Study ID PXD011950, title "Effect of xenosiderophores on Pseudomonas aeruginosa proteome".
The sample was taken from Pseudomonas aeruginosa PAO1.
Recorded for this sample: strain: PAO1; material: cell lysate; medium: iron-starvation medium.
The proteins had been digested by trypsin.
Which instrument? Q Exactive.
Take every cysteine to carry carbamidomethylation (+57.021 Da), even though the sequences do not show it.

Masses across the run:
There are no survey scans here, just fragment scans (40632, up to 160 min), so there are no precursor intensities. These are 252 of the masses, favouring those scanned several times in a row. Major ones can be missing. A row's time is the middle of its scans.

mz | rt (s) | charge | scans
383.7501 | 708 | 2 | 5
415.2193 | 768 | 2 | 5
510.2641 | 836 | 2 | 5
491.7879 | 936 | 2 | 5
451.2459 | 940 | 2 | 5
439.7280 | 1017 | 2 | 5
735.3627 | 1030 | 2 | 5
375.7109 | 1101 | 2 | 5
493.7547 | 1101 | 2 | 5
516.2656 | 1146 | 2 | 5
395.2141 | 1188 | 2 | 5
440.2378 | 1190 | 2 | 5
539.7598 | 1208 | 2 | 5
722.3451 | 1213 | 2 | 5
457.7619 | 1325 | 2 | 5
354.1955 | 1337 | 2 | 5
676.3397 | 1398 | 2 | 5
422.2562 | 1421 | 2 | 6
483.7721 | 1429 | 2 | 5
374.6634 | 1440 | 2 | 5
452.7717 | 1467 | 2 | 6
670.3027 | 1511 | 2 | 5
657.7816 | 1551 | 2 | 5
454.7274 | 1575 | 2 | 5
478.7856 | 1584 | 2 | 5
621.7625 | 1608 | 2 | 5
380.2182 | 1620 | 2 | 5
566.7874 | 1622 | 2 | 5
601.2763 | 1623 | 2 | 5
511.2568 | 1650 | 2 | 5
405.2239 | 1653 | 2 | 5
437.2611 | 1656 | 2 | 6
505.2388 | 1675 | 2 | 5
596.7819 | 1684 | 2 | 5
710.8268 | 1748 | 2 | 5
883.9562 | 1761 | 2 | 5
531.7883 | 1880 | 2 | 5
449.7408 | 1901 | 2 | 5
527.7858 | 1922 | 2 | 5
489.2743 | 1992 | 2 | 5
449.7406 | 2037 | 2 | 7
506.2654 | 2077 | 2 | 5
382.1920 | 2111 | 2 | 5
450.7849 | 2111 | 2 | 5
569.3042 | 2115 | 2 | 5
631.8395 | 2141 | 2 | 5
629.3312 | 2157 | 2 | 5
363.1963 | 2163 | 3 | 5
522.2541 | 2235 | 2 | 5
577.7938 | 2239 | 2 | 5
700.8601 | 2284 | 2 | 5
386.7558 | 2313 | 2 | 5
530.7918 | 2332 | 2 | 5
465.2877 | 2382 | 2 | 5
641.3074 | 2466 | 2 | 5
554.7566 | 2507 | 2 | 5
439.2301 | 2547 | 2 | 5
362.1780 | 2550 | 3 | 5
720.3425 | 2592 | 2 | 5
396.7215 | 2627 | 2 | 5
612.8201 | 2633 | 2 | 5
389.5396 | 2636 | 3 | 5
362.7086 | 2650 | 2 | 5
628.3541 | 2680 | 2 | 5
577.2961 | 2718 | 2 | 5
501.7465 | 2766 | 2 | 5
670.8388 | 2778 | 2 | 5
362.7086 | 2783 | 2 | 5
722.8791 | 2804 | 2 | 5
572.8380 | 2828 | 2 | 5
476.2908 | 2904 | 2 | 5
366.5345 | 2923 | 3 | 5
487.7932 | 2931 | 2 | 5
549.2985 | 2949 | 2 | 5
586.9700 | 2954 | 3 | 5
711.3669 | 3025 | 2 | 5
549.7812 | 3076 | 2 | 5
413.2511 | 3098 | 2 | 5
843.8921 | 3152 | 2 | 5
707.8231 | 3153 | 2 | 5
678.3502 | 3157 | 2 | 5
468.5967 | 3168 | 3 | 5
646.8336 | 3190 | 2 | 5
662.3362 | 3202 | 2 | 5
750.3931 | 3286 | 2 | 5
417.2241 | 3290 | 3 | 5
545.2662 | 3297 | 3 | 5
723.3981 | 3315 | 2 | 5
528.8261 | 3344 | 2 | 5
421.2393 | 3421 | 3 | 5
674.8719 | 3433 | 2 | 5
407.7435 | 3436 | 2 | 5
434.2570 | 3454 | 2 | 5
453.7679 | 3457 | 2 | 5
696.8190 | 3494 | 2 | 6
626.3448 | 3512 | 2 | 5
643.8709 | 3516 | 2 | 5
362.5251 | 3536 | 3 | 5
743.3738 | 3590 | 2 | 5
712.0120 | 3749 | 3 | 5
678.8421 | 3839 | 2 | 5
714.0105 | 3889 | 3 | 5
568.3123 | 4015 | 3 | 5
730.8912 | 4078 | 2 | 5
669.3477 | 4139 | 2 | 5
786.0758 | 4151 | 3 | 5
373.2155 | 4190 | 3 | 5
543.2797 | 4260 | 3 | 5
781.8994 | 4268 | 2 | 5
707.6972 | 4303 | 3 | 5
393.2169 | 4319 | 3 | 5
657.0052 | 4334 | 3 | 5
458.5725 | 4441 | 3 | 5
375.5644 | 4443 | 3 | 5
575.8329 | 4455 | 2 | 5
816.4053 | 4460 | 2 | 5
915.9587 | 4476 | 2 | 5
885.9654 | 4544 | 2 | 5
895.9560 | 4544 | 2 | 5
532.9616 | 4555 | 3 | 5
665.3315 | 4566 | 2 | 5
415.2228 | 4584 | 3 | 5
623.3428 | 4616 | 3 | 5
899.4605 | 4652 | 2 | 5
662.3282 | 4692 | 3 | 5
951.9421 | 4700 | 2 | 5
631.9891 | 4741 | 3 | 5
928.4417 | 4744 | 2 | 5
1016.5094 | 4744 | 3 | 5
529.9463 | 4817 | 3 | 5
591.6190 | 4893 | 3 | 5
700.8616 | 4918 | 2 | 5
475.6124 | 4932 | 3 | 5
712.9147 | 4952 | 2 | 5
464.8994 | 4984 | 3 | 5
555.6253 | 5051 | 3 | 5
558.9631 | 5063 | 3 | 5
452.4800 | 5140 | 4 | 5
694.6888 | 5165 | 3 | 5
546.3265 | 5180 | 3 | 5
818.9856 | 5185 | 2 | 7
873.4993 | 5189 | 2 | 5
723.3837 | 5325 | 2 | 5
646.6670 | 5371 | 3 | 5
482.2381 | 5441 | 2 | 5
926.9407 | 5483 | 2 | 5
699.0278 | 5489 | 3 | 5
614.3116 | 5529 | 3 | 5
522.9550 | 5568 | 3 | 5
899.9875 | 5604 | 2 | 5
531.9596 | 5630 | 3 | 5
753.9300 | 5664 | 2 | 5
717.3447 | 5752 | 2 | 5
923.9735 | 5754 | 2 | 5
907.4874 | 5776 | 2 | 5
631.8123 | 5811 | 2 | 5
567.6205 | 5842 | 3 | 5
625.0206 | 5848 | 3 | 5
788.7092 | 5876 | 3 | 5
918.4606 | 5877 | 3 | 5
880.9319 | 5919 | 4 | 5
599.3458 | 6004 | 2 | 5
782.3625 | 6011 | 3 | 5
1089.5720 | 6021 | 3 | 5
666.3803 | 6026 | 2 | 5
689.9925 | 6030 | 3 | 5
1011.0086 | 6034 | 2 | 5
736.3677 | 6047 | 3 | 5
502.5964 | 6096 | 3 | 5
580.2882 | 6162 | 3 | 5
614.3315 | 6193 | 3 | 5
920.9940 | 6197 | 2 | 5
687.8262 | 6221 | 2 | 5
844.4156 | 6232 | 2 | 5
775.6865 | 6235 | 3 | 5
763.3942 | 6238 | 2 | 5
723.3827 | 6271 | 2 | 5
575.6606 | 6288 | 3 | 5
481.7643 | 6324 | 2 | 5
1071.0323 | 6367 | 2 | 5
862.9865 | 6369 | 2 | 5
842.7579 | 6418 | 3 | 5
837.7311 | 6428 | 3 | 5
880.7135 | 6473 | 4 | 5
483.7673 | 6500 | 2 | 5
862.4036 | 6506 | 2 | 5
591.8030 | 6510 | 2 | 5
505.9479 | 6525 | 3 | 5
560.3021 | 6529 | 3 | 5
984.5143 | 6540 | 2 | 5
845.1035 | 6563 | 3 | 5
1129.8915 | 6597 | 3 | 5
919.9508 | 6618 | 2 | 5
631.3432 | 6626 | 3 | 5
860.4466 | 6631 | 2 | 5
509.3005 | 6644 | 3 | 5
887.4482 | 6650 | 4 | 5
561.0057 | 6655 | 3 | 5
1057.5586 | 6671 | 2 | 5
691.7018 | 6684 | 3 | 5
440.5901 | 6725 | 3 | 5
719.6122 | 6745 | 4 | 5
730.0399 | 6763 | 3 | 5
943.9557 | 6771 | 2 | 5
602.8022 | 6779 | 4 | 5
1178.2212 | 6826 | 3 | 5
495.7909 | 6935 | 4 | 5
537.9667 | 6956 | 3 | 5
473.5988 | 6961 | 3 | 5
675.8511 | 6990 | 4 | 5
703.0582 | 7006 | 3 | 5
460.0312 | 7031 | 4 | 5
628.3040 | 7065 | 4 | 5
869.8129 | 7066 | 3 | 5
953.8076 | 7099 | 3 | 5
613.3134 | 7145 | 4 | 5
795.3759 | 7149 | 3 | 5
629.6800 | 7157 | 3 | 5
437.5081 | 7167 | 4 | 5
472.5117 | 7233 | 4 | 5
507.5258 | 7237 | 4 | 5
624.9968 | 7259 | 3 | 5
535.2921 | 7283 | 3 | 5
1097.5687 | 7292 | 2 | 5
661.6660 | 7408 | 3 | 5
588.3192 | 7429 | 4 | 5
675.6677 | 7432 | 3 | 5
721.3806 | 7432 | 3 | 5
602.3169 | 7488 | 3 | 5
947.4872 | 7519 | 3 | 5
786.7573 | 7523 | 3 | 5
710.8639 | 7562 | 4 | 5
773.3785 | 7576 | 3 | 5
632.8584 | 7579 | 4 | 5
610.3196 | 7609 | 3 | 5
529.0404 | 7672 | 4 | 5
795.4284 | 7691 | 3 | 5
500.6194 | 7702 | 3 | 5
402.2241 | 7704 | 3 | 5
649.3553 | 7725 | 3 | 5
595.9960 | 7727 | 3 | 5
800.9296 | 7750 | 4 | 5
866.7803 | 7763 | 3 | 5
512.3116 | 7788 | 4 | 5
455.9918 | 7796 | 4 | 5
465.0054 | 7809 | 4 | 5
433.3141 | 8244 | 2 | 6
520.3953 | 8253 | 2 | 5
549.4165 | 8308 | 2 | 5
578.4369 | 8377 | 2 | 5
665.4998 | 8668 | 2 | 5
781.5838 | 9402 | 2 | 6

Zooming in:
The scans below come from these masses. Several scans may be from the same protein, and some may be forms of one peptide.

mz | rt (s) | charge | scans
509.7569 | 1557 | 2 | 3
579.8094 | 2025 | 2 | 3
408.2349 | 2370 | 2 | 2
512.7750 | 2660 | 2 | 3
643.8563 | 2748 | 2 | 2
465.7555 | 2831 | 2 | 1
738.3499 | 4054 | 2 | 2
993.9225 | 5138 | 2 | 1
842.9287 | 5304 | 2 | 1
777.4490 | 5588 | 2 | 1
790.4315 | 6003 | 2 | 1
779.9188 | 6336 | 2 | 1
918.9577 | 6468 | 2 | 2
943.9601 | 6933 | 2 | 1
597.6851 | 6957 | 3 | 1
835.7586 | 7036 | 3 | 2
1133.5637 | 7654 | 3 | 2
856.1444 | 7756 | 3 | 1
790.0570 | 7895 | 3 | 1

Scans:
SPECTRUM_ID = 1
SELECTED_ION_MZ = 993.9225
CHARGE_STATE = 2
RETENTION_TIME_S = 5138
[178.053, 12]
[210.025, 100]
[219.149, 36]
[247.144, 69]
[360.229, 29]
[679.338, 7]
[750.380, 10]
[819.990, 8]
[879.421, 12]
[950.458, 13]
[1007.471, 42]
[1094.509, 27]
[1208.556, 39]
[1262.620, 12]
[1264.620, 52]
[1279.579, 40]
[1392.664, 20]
Candidates: none found

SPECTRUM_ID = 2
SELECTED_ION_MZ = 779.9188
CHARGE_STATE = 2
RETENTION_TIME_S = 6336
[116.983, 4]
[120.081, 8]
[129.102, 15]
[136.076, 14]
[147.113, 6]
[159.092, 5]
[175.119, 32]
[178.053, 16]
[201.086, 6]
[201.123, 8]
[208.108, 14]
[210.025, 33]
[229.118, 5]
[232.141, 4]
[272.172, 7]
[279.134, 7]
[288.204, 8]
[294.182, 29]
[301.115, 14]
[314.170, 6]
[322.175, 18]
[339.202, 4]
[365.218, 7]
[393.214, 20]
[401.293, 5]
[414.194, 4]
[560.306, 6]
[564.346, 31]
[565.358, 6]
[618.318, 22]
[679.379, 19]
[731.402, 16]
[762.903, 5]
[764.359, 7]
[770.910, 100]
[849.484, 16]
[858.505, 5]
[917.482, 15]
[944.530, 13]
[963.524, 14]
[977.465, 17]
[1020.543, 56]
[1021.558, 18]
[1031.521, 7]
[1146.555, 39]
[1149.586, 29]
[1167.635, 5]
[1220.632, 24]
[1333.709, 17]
Candidates:
  QPLAEGNAVDYLIR (firm)
Protein: Nonspecific ribonucleoside hydrolase (nuh, Q9I6Y9)
Ions assigned: y1 = 175.119; y2 = 288.204; y3 = 401.293; y4 = 564.346; y5 = 679.379; y7 = 849.484; y8 = 963.524; y9 = 1020.543; y10 = 1149.586; y11 = 1220.632; y12 = 1333.709; b3 = 339.202; b2-H2O = 208.108; b3-NH3 = 322.175; b4-NH3 = 393.214; b8-NH3 = 764.359; b10-H2O = 977.465; precursor-H2O++ = 770.910; internal-AE = 201.086; internal-EGN = 301.115; internal-LAE = 314.170; imm Y = 136.076

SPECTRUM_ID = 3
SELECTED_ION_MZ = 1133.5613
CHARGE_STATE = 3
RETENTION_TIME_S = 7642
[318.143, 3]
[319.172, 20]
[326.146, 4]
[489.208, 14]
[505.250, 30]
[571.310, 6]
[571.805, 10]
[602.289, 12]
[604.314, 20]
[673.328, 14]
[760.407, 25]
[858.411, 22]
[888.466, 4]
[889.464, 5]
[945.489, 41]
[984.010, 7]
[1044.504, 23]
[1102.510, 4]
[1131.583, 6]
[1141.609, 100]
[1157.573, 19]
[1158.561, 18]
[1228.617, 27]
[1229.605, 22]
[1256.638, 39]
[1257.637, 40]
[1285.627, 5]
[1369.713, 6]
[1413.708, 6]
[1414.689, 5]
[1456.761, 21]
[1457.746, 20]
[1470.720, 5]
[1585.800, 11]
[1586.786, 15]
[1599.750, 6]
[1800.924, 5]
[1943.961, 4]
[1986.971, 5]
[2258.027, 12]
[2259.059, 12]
Candidates:
  STHYIAGQWLAGQGETLESLDPVGQGVVWSGR (firm)
Protein: N-succinylglutamate 5-semialdehyde dehydrogenase (astD, O50174)
Ions assigned: y3 = 319.172; y4 = 505.250; y5 = 604.314; y7 = 760.407; y8 = 888.466; y9 = 945.489; y11 = 1141.609; y11++ = 571.310; y12 = 1256.638; y13 = 1369.713; y14 = 1456.761; y15 = 1585.800; b3 = 326.146; b4 = 489.208; b5 = 602.289; b6 = 673.328; b8 = 858.411; b9 = 1044.504; b10 = 1157.573; b11 = 1228.617; b12 = 1285.627; b13 = 1413.708; b14 = 1470.720; b15 = 1599.750; a12 = 1257.637

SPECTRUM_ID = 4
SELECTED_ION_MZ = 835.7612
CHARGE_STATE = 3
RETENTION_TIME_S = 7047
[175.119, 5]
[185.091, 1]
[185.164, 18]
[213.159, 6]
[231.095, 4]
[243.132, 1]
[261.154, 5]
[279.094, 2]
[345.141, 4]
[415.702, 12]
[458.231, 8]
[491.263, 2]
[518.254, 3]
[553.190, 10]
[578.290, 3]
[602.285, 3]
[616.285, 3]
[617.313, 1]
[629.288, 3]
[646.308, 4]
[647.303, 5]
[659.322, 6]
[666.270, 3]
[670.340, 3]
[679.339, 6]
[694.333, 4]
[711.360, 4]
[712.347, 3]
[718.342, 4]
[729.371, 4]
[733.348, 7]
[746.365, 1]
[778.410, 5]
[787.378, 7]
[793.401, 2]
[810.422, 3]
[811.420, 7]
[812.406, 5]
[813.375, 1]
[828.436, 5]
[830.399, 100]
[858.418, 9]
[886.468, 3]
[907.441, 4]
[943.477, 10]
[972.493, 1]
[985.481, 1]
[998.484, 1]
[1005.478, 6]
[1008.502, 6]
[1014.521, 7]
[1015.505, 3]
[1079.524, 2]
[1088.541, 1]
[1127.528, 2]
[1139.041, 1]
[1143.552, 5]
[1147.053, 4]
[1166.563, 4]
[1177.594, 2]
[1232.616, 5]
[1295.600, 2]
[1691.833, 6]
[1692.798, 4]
Candidates:
  VIGEETGKPLWESATEVTSMVNK (good)
Protein: N-succinylglutamate 5-semialdehyde dehydrogenase (astD, O50174)
Ions assigned: y2 = 261.154; y4 = 491.263; y5 = 578.290; y6 = 679.339; y7 = 778.410; y8 = 907.441; y9 = 1008.502; y10 = 1079.524; y11 = 1166.563; y12 = 1295.600; y15 = 1691.833; y21++ = 1147.053; b2 = 213.159; b12++ = 670.340; a2 = 185.164

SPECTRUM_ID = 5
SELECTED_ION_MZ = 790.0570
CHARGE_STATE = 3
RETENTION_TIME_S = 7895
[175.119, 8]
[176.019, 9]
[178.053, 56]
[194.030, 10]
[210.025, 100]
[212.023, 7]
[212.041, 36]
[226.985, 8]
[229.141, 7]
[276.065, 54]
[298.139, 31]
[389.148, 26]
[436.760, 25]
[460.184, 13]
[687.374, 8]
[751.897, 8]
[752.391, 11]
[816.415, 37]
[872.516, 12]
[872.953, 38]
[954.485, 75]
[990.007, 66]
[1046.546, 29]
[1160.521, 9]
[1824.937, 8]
Candidates: none found

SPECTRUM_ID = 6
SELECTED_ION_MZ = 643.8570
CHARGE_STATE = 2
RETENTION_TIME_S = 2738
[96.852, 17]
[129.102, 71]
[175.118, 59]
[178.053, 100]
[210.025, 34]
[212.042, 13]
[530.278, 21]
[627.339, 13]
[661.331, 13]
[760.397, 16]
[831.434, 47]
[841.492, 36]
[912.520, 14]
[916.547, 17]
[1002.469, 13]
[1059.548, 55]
Candidates:
  KVEVAVEKNDR (firm)
Protein: Small ribosomal subunit protein uS19 (rpsS, Q9HWD9)
Ions assigned: y1 = 175.118; y5 = 661.331; y6 = 760.397; y7 = 831.434; y9 = 1059.548; y9++ = 530.278

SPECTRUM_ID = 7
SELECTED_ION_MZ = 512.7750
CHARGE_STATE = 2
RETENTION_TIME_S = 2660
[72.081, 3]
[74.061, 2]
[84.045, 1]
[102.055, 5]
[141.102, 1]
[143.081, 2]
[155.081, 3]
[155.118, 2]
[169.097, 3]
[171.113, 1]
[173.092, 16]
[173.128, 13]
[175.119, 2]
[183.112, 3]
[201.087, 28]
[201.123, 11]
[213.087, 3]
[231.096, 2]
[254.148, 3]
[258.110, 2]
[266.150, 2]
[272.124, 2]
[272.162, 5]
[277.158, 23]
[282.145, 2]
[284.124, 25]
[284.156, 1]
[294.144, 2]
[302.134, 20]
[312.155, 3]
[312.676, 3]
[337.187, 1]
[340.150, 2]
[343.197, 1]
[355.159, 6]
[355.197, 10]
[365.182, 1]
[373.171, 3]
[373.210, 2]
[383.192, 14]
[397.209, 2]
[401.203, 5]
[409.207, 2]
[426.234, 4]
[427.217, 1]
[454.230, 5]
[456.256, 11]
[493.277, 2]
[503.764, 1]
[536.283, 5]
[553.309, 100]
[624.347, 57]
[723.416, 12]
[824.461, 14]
Candidates:
  AETVAPPSPR (firm)
Protein: Nonspecific ribonucleoside hydrolase (nuh, Q9I6Y9)
Ions assigned: y1 = 175.119; y4 = 456.256; y5 = 553.309; y5++ = 277.158; y6 = 624.347; y6++ = 312.676; y7 = 723.416; y8 = 824.461; b2 = 201.087; b3 = 302.134; b4 = 401.203; y5-NH3 = 536.283; b3-H2O = 284.124; b4-H2O = 383.192; b5-H2O = 454.230; a2 = 173.092; a4 = 373.210; precursor-H2O++ = 503.764; internal-AP-CO = 141.102; internal-AP = 169.097; internal-VA = 171.113; internal-TV-CO = 173.128; internal-TV-H2O = 183.112; internal-TV = 201.123; internal-ET-H2O = 213.087; internal-ET = 231.096; internal-TVA-H2O = 254.148; internal-APP = 266.150; internal-TVA = 272.162; internal-PPS = 282.145; imm V = 72.081; imm T = 74.061; imm E-H2O = 84.045; imm E = 102.055

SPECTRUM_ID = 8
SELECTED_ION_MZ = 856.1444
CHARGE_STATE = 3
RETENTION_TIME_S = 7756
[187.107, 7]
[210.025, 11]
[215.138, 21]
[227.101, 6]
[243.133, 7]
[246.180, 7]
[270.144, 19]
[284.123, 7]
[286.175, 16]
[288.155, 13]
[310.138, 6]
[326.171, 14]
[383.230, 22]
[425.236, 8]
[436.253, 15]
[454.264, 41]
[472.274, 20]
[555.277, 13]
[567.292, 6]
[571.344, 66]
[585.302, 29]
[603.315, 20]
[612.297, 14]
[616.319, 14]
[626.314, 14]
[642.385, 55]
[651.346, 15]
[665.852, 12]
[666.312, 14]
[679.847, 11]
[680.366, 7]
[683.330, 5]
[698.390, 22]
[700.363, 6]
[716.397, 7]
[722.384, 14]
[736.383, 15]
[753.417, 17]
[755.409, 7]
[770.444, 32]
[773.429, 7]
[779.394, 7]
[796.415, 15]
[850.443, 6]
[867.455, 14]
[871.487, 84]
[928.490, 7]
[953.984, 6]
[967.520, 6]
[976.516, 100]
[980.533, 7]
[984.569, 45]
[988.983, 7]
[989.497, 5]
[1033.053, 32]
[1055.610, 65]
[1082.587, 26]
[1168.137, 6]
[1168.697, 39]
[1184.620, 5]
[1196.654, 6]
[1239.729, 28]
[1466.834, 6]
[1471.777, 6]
Candidates:
  SVTLAMLGPETNLALALTQAPDIVK (firm)
Protein: Nonspecific ribonucleoside hydrolase (nuh, Q9I6Y9)
Ions assigned: y2 = 246.180; y5 = 571.344; y5++ = 286.175; y6 = 642.385; y7 = 770.444; y8 = 871.487; y8++ = 436.253; y9 = 984.569; y10 = 1055.610; y11 = 1168.697; y12 = 1239.729; y14 = 1466.834; b2 = 187.107; b3 = 288.155; b5 = 472.274; b6 = 603.315; b7 = 716.397; b8 = 773.429; y7-NH3 = 753.417; b3-H2O = 270.144; b4-H2O = 383.230; b5-H2O = 454.264; b6-H2O = 585.302; b7-H2O = 698.390; b8-H2O = 755.409; internal-TL = 215.138; internal-PE = 227.101; internal-GPE = 284.123; internal-PDI = 326.171; internal-PDIV = 425.236; internal-PETNL = 555.277; internal-PETNLA = 626.314

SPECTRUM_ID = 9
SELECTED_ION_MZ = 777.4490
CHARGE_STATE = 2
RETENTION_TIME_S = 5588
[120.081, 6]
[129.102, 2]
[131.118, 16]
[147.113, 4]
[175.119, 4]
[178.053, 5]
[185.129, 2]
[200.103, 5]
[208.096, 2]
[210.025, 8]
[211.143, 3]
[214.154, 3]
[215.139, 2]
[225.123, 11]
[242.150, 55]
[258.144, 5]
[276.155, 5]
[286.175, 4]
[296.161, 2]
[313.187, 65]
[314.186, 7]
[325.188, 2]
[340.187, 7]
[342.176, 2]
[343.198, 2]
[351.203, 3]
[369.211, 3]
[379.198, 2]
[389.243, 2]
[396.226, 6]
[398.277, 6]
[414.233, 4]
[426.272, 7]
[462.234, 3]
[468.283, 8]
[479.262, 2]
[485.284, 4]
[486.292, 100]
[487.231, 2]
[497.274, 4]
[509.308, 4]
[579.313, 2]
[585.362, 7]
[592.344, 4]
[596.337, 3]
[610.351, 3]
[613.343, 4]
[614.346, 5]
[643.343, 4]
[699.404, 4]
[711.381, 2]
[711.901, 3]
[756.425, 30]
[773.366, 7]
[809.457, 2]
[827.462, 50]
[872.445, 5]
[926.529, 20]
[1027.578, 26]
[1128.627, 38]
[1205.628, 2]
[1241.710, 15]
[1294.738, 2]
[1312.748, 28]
Candidates:
  IQALTTVAGNVPLEK (firm)
Protein: Nonspecific ribonucleoside hydrolase (nuh, Q9I6Y9)
Ions assigned: y1 = 147.113; y2 = 276.155; y3 = 389.243; y4 = 486.292; y5 = 585.362; y6 = 699.404; y7 = 756.425; y8 = 827.462; y8++ = 414.233; y9 = 926.529; y10 = 1027.578; y11 = 1128.627; y12 = 1241.710; y13 = 1312.748; b2 = 242.150; b3 = 313.187; b4 = 426.272; y1-H2O = 129.102; y2-H2O = 258.144; y4-H2O = 468.283; y8-H2O = 809.457; y13-H2O = 1294.738; y14-H2O++ = 711.901; b2-NH3 = 225.123; b3-NH3 = 296.161; b5-H2O = 509.308; b6-H2O = 610.351; a2 = 214.154; a4 = 398.277; internal-AL = 185.129; internal-QA = 200.103; internal-PL = 211.143; internal-LT = 215.139; internal-ALT = 286.175; internal-PLE = 340.187; internal-VAGN = 342.176

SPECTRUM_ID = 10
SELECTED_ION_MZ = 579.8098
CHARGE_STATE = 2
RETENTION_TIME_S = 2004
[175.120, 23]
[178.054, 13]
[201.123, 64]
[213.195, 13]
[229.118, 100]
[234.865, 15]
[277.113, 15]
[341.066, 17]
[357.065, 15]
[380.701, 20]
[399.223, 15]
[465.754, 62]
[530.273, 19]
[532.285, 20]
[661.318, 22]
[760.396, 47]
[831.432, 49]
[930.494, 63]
Against scan 6, this peptide measures about 128.09 Da lighter. Shared peaks include scan 6's y1, y5, y6, y7 and y9++.
Candidates:
  VEVAVEKNDR (firm)
Protein: Small ribosomal subunit protein uS19 (rpsS, Q9HWD9)
Ions assigned: y1 = 175.120; y4 = 532.285; y5 = 661.318; y6 = 760.396; y6++ = 380.701; y7 = 831.432; y8 = 930.494; y8++ = 465.754; y9++ = 530.273; b2 = 229.118; b4 = 399.223; a2 = 201.123

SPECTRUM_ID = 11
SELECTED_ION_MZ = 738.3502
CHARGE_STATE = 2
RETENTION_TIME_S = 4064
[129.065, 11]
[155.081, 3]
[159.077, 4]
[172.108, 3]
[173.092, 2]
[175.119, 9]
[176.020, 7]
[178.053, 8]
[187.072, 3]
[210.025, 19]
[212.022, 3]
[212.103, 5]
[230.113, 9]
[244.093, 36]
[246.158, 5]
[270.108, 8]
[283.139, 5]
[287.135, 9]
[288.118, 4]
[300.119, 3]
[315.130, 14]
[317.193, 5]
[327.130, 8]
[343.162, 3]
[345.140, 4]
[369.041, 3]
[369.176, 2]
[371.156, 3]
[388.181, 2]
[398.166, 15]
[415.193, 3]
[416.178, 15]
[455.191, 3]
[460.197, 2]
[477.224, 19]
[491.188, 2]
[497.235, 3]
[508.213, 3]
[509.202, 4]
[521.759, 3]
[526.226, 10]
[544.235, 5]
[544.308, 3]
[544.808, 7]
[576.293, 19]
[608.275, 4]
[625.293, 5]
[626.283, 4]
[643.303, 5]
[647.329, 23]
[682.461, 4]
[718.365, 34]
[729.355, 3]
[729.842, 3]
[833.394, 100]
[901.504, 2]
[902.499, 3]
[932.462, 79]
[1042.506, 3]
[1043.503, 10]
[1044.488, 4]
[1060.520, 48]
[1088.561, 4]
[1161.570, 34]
Candidates:
  GADATQVDAAVCAAR (firm)
Protein: N-succinylglutamate 5-semialdehyde dehydrogenase (astD, O50174)
Ions assigned: y1 = 175.119; y2 = 246.158; y3 = 317.193; y4 = 477.224; y5 = 576.293; y6 = 647.329; y7 = 718.365; y8 = 833.394; y9 = 932.462; y10 = 1060.520; y11 = 1161.570; b2 = 129.065; b3 = 244.093; b4 = 315.130; b5 = 416.178; b6 = 544.235; b7 = 643.303; y4-NH3 = 460.197; y10-H2O = 1042.506; y10-NH3 = 1043.503; y10-H2O++ = 521.759; b5-H2O = 398.166; b6-H2O = 526.226; b7-H2O = 625.293; b7-NH3 = 626.283; a4 = 287.135; a5 = 388.181; precursor-NH3++ = 729.842; internal-AT-H2O = 155.081; internal-AD-CO = 159.077; internal-AT = 173.092; internal-AD = 187.072; internal-TQ-H2O = 212.103; internal-TQ = 230.113; internal-DAT-H2O = 270.108; internal-DAT = 288.118; internal-QVD = 343.162

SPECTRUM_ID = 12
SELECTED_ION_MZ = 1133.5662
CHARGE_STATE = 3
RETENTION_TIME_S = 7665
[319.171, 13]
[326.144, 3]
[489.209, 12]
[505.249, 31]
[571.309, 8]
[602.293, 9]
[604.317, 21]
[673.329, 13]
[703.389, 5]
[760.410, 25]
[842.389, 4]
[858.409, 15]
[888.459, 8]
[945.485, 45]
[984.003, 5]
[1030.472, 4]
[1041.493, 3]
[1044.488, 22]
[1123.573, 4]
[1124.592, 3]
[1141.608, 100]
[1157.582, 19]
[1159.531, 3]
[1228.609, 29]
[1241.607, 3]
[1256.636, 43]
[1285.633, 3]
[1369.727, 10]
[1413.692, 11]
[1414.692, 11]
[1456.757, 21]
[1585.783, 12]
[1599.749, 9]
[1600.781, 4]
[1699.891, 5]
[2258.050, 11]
The same precursor as scan 3 and at about the same time. Recurring here: scan 3's y8, y9, y11, y11++, y12, y13, y14 and y15.
Candidates:
  STHYIAGQWLAGQGETLESLDPVGQGVVWSGR (firm)
Protein: N-succinylglutamate 5-semialdehyde dehydrogenase (astD, O50174)
Ions assigned: y3 = 319.171; y4 = 505.249; y5 = 604.317; y6 = 703.389; y7 = 760.410; y8 = 888.459; y9 = 945.485; y11 = 1141.608; y11++ = 571.309; y12 = 1256.636; y13 = 1369.727; y14 = 1456.757; y15 = 1585.783; b3 = 326.144; b4 = 489.209; b5 = 602.293; b6 = 673.329; b8 = 858.409; b9 = 1044.488; b10 = 1157.582; b11 = 1228.609; b12 = 1285.633; b13 = 1413.692; b15 = 1599.749; b21 = 2258.050; y11-NH3 = 1124.592; b16-NH3++ = 842.389; b13 isotope = 1414.692

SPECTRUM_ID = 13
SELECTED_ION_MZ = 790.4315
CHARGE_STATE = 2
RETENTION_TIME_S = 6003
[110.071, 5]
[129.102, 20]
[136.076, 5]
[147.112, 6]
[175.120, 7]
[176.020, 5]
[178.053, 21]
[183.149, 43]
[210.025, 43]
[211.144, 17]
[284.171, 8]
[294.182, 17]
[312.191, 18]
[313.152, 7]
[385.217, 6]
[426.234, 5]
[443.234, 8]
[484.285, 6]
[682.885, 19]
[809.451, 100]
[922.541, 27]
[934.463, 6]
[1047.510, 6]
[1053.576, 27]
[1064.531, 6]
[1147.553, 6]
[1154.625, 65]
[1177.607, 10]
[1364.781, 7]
Candidates:
  SGAPITMLPLDVTHK (firm)
Protein: Nonspecific ribonucleoside hydrolase (nuh, Q9I6Y9)
Ions assigned: y1 = 147.112; y2 = 284.171; y3 = 385.217; y4 = 484.285; y7 = 809.451; y8 = 922.541; y9 = 1053.576; y10 = 1154.625; y12 = 1364.781; y12++ = 682.885; b4 = 313.152; b5 = 426.234; y1-H2O = 129.102; b12-H2O = 1177.607; internal-PI-CO = 183.149; internal-PI = 211.144; internal-PIT-H2O = 294.182; internal-PIT = 312.191; internal-PITM = 443.234; imm H = 110.071

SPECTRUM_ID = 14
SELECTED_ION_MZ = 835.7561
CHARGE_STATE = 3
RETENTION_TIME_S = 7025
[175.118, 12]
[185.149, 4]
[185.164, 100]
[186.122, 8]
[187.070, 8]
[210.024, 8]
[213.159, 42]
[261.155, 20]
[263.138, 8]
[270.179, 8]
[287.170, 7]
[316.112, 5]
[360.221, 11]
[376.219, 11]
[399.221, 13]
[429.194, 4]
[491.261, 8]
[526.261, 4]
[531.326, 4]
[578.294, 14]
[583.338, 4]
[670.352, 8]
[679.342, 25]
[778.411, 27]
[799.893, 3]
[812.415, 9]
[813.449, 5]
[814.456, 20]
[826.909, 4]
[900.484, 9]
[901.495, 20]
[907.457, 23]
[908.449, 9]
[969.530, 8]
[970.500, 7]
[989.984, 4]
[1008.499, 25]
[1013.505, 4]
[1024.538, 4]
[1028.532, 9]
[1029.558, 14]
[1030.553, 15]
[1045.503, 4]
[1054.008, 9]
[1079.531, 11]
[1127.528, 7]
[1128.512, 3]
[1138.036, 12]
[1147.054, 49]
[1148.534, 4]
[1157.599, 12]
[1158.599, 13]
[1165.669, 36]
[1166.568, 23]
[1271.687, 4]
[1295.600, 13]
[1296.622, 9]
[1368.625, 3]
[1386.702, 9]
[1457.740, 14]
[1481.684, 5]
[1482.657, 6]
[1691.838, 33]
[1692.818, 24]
The same precursor as scan 4 and at about the same time. Shared peaks include scan 4's y7, y8, y9, y10, y11, y12, y15 and y21++.
Candidates:
  VIGEETGKPLWESATEVTSMVNK (firm)
Protein: N-succinylglutamate 5-semialdehyde dehydrogenase (astD, O50174)
Ions assigned: y2 = 261.155; y3 = 360.221; y4 = 491.261; y5 = 578.294; y6 = 679.342; y7 = 778.411; y8 = 907.457; y9 = 1008.499; y10 = 1079.531; y11 = 1166.568; y12 = 1295.600; y13 = 1481.684; y15 = 1691.838; y19++ = 1054.008; y21++ = 1147.054; b2 = 213.159; b3 = 270.179; b4 = 399.221; b12++ = 670.352; b15++ = 799.893; y19-NH3++ = 1045.503; y21-H2O++ = 1138.036; a2 = 185.164; internal-GK = 186.122; internal-GE = 187.070; internal-TGK = 287.170; internal-GEE = 316.112; internal-IGEE = 429.194; internal-PLWE = 526.261

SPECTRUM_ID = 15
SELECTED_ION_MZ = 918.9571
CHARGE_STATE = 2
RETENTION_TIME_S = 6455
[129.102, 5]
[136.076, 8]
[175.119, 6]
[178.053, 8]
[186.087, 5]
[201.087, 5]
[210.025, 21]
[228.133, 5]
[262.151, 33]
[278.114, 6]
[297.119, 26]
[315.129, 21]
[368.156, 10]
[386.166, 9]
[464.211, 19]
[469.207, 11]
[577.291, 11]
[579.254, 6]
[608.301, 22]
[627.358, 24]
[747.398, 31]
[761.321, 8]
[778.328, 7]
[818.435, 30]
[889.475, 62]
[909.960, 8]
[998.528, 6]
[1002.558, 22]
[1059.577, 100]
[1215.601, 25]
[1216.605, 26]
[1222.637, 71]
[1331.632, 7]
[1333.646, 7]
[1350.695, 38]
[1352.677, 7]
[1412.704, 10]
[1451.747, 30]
Candidates:
  EANATQYGLAAGLLSDSR (firm)
Protein: N-succinylglutamate 5-semialdehyde dehydrogenase (astD, O50174)
Ions assigned: y1 = 175.119; y2 = 262.151; y4 = 464.211; y5 = 577.291; y7 = 747.398; y8 = 818.435; y9 = 889.475; y10 = 1002.558; y11 = 1059.577; y12 = 1222.637; y13 = 1350.695; y14 = 1451.747; b2 = 201.087; b3 = 315.129; b4 = 386.166; b7 = 778.328; b3-H2O = 297.119; b4-H2O = 368.156; b5-H2O = 469.207; precursor-H2O++ = 909.960; internal-AN = 186.087; imm Y = 136.076

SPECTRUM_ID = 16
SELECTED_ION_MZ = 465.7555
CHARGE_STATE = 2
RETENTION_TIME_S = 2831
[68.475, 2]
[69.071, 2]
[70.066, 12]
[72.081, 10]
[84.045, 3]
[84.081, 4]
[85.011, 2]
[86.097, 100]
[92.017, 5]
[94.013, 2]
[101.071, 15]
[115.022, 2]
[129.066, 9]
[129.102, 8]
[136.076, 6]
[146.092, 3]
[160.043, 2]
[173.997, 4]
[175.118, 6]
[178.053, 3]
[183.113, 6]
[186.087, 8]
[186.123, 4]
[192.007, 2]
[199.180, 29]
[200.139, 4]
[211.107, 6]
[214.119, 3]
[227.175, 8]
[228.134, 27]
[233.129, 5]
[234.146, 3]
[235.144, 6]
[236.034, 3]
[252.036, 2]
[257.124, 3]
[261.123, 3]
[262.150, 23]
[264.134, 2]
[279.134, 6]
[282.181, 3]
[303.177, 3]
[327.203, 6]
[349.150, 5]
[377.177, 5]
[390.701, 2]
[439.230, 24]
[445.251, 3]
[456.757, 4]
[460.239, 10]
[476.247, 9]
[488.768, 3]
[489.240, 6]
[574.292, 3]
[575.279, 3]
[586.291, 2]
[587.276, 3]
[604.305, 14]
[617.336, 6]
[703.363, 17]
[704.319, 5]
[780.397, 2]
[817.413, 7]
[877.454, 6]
Candidates:
  INVQVDSR (firm)
Protein: Nonspecific ribonucleoside hydrolase (nuh, Q9I6Y9)
Ions assigned: y1 = 175.118; y2 = 262.150; y3 = 377.177; y4 = 476.247; y5 = 604.305; y7 = 817.413; b2 = 228.134; b3 = 327.203; y5-H2O = 586.291; y5-NH3 = 587.276; b2-NH3 = 211.107; a2 = 200.139; internal-NV-CO = 186.123; internal-NV = 214.119; imm V = 72.081; imm Q-NH3 = 84.045; imm L/I = 86.097; imm Q = 101.071

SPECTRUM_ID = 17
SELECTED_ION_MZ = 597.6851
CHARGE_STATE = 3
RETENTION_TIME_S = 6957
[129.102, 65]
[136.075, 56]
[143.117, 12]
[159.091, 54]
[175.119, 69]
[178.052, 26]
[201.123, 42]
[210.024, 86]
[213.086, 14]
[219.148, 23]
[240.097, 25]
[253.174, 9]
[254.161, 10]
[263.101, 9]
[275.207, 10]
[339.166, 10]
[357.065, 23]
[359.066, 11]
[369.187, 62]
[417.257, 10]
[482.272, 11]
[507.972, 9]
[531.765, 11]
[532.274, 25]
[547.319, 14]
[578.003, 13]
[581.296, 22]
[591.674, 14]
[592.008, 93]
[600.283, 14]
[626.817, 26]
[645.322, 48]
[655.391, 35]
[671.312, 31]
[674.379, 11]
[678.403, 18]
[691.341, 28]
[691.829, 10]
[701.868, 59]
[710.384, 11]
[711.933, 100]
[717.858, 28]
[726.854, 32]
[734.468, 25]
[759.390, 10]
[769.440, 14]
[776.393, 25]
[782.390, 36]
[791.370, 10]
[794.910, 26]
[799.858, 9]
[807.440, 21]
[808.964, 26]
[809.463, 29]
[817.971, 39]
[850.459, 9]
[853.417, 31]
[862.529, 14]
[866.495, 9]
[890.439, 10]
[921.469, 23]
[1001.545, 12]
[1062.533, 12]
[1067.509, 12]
Candidates:
  RPDIPVYAGAPRPLLR (good)
Protein: Nonspecific ribonucleoside hydrolase (nuh, Q9I6Y9)
Ions assigned: y1 = 175.119; y12++ = 655.391; y13++ = 711.933; y14++ = 769.440; y15++ = 817.971; b2 = 254.161; b3 = 369.187; b4 = 482.272; b15++ = 808.964; y6-NH3 = 734.468; y8-NH3 = 862.529; y15-NH3++ = 809.463; precursor-H2O+++ = 591.674; precursor-NH3+++ = 592.008; imm Y = 136.075

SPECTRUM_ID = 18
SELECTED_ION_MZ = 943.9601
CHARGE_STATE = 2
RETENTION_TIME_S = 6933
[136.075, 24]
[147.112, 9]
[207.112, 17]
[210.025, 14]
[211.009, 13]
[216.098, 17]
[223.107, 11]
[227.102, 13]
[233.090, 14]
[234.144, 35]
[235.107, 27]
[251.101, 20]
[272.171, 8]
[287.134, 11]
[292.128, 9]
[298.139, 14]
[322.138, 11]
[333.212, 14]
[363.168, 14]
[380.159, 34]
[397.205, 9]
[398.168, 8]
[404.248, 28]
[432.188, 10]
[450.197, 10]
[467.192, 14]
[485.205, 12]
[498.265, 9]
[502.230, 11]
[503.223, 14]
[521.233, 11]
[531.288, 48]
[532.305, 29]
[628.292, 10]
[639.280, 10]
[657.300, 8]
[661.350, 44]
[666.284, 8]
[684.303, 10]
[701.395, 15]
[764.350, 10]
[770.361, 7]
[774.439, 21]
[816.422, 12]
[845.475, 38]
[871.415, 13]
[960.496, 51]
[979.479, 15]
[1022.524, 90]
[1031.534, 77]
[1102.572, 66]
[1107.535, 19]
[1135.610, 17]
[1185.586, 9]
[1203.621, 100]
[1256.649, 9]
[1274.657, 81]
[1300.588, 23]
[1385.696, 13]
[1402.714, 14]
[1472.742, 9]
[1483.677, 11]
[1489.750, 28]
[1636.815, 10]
Candidates:
  YSFSQATAADAIEQAVSK (firm)
Protein: 3-isopropylmalate dehydrogenase (leuB, Q51375)
Ions assigned: y1 = 147.112; y2 = 234.144; y3 = 333.212; y4 = 404.248; y5 = 532.305; y6 = 661.350; y7 = 774.439; y8 = 845.475; y9 = 960.496; y10 = 1031.534; y11 = 1102.572; y12 = 1203.621; y13 = 1274.657; y14 = 1402.714; y15 = 1489.750; y16 = 1636.815; b2 = 251.101; b3 = 398.168; b4 = 485.205; b6 = 684.303; b14 = 1483.677; y13-H2O = 1256.649; y14-NH3 = 1385.696; b2-H2O = 233.090; b3-H2O = 380.159; b4-H2O = 467.192; b6-H2O = 666.284; a2 = 223.107; internal-SF-CO = 207.112; internal-SQ = 216.098; internal-SF = 235.107; internal-SQA = 287.134; internal-SFS = 322.138; internal-FSQ = 363.168; internal-SFSQ = 450.197; imm Y = 136.075
Probably mixed in: QRIPDGDAQGFDPEAVLPEVAQPEPR, charge 3, m/z 944.47; its peaks: y2 = 272.171; y4 = 498.265; y9 = 1022.524; y10 = 1135.610; b12 = 1300.588

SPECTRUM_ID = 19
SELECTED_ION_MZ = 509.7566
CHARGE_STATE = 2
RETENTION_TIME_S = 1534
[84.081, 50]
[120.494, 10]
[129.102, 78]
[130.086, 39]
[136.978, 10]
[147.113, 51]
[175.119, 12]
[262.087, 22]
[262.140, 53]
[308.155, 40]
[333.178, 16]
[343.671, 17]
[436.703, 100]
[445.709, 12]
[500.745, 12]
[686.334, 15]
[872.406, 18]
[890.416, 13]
Candidates:
  TYRGHAADK (firm)
Protein: Small ribosomal subunit protein uS19 (rpsS, Q9HWD9)
Ions assigned: y1 = 147.113; y2 = 262.140; y3 = 333.178; b5++ = 308.155; b6 = 686.334; b6++ = 343.671; b8 = 872.406; b8++ = 436.703; y1-H2O = 129.102; y1-NH3 = 130.086; precursor-H2O++ = 500.745; imm K-NH3 = 84.081

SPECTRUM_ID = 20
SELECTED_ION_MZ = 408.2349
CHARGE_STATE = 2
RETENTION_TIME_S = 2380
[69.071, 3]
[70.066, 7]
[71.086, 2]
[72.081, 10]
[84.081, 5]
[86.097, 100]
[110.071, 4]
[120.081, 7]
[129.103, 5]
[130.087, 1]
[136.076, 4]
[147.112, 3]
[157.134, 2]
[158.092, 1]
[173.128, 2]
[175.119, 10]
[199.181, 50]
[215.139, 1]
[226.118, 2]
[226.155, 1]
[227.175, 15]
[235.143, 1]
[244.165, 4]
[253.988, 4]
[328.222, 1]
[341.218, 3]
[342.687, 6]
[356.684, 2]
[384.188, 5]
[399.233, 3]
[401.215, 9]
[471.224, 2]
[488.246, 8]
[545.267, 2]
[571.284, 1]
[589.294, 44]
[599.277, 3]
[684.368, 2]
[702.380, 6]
Candidates:
  ILTSPER (firm)
Protein: Nonspecific ribonucleoside hydrolase (nuh, Q9I6Y9)
Ions assigned: y1 = 175.119; y3 = 401.215; y4 = 488.246; y5 = 589.294; y6 = 702.380; b2 = 227.175; b3 = 328.222; y1-NH3 = 158.092; y3-NH3 = 384.188; y4-NH3 = 471.224; y5-H2O = 571.284; y6-H2O = 684.368; y6-H2O++ = 342.687; a2 = 199.181; precursor-H2O++ = 399.233; internal-LT = 215.139; imm P = 70.066; imm L/I = 86.097

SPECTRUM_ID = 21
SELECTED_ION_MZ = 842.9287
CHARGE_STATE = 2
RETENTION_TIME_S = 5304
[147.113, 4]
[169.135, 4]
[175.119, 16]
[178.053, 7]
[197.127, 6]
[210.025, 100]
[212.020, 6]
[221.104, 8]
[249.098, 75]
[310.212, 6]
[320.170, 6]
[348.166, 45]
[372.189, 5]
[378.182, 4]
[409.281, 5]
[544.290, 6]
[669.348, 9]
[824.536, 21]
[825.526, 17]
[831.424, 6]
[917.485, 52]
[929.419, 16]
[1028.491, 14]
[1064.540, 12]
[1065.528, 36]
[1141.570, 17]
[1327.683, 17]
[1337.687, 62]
Candidates:
  [Gln->pyro-Glu]-QHVPVLVNEDMVGHK (good)
Protein: Small ribosomal subunit protein uS19 (rpsS, Q9HWD9)
Ions assigned: y1 = 147.113; y8 = 929.419; y9 = 1028.491; y10 = 1141.570; y12 = 1337.687; y12++ = 669.348; b2 = 249.098; b3 = 348.166; b5 = 544.290; a2 = 221.104; a3 = 320.170; internal-VP-CO = 169.135; internal-VP = 197.127; internal-PVL = 310.212; internal-VPVL = 409.281

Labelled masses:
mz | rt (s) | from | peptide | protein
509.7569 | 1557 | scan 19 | TYRGHAADK | rpsS
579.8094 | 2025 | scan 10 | VEVAVEKNDR | rpsS
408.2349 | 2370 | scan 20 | ILTSPER | nuh
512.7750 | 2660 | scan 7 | AETVAPPSPR | nuh
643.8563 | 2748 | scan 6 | KVEVAVEKNDR | rpsS
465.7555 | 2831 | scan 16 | INVQVDSR | nuh
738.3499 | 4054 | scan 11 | GADATQVDAAVCAAR | astD
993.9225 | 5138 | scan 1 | unknown | -
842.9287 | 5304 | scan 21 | [Gln->pyro-Glu]-QHVPVLVNEDMVGHK | rpsS
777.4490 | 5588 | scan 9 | IQALTTVAGNVPLEK | nuh
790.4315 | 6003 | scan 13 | SGAPITMLPLDVTHK | nuh
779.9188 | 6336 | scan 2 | QPLAEGNAVDYLIR | nuh
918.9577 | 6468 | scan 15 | EANATQYGLAAGLLSDSR | astD
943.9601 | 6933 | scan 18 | YSFSQATAADAIEQAVSK | leuB
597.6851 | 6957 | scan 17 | RPDIPVYAGAPRPLLR | nuh
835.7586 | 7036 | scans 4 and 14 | VIGEETGKPLWESATEVTSMVNK | astD
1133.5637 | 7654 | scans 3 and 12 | STHYIAGQWLAGQGETLESLDPVGQGVVWSGR | astD
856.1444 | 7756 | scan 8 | SVTLAMLGPETNLALALTQAPDIVK | nuh
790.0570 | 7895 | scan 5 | unknown | -

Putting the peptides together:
- Scans 2, 7, 8, 9, 13, 16, 17 and 20: 8 peptides of Nonspecific ribonucleoside hydrolase (nuh, Q9I6Y9). These scans cover residues 31-40, 68-82, 96-111, 135-148, 157-181, 220-241 and 298-305 of its 350 residues.
- Scans 3, 4, 11, 12, 14 and 15: 4 peptides of N-succinylglutamate 5-semialdehyde dehydrogenase (astD, O50174). These scans cover residues 2-48, 83-105 and 396-413 of its 487 residues.
- Scans 6, 10, 19 and 21: 4 peptides of Small ribosomal subunit protein uS19 (rpsS, Q9HWD9). These scans cover residues 18-28, 56-70 and 79-87 of its 91 residues.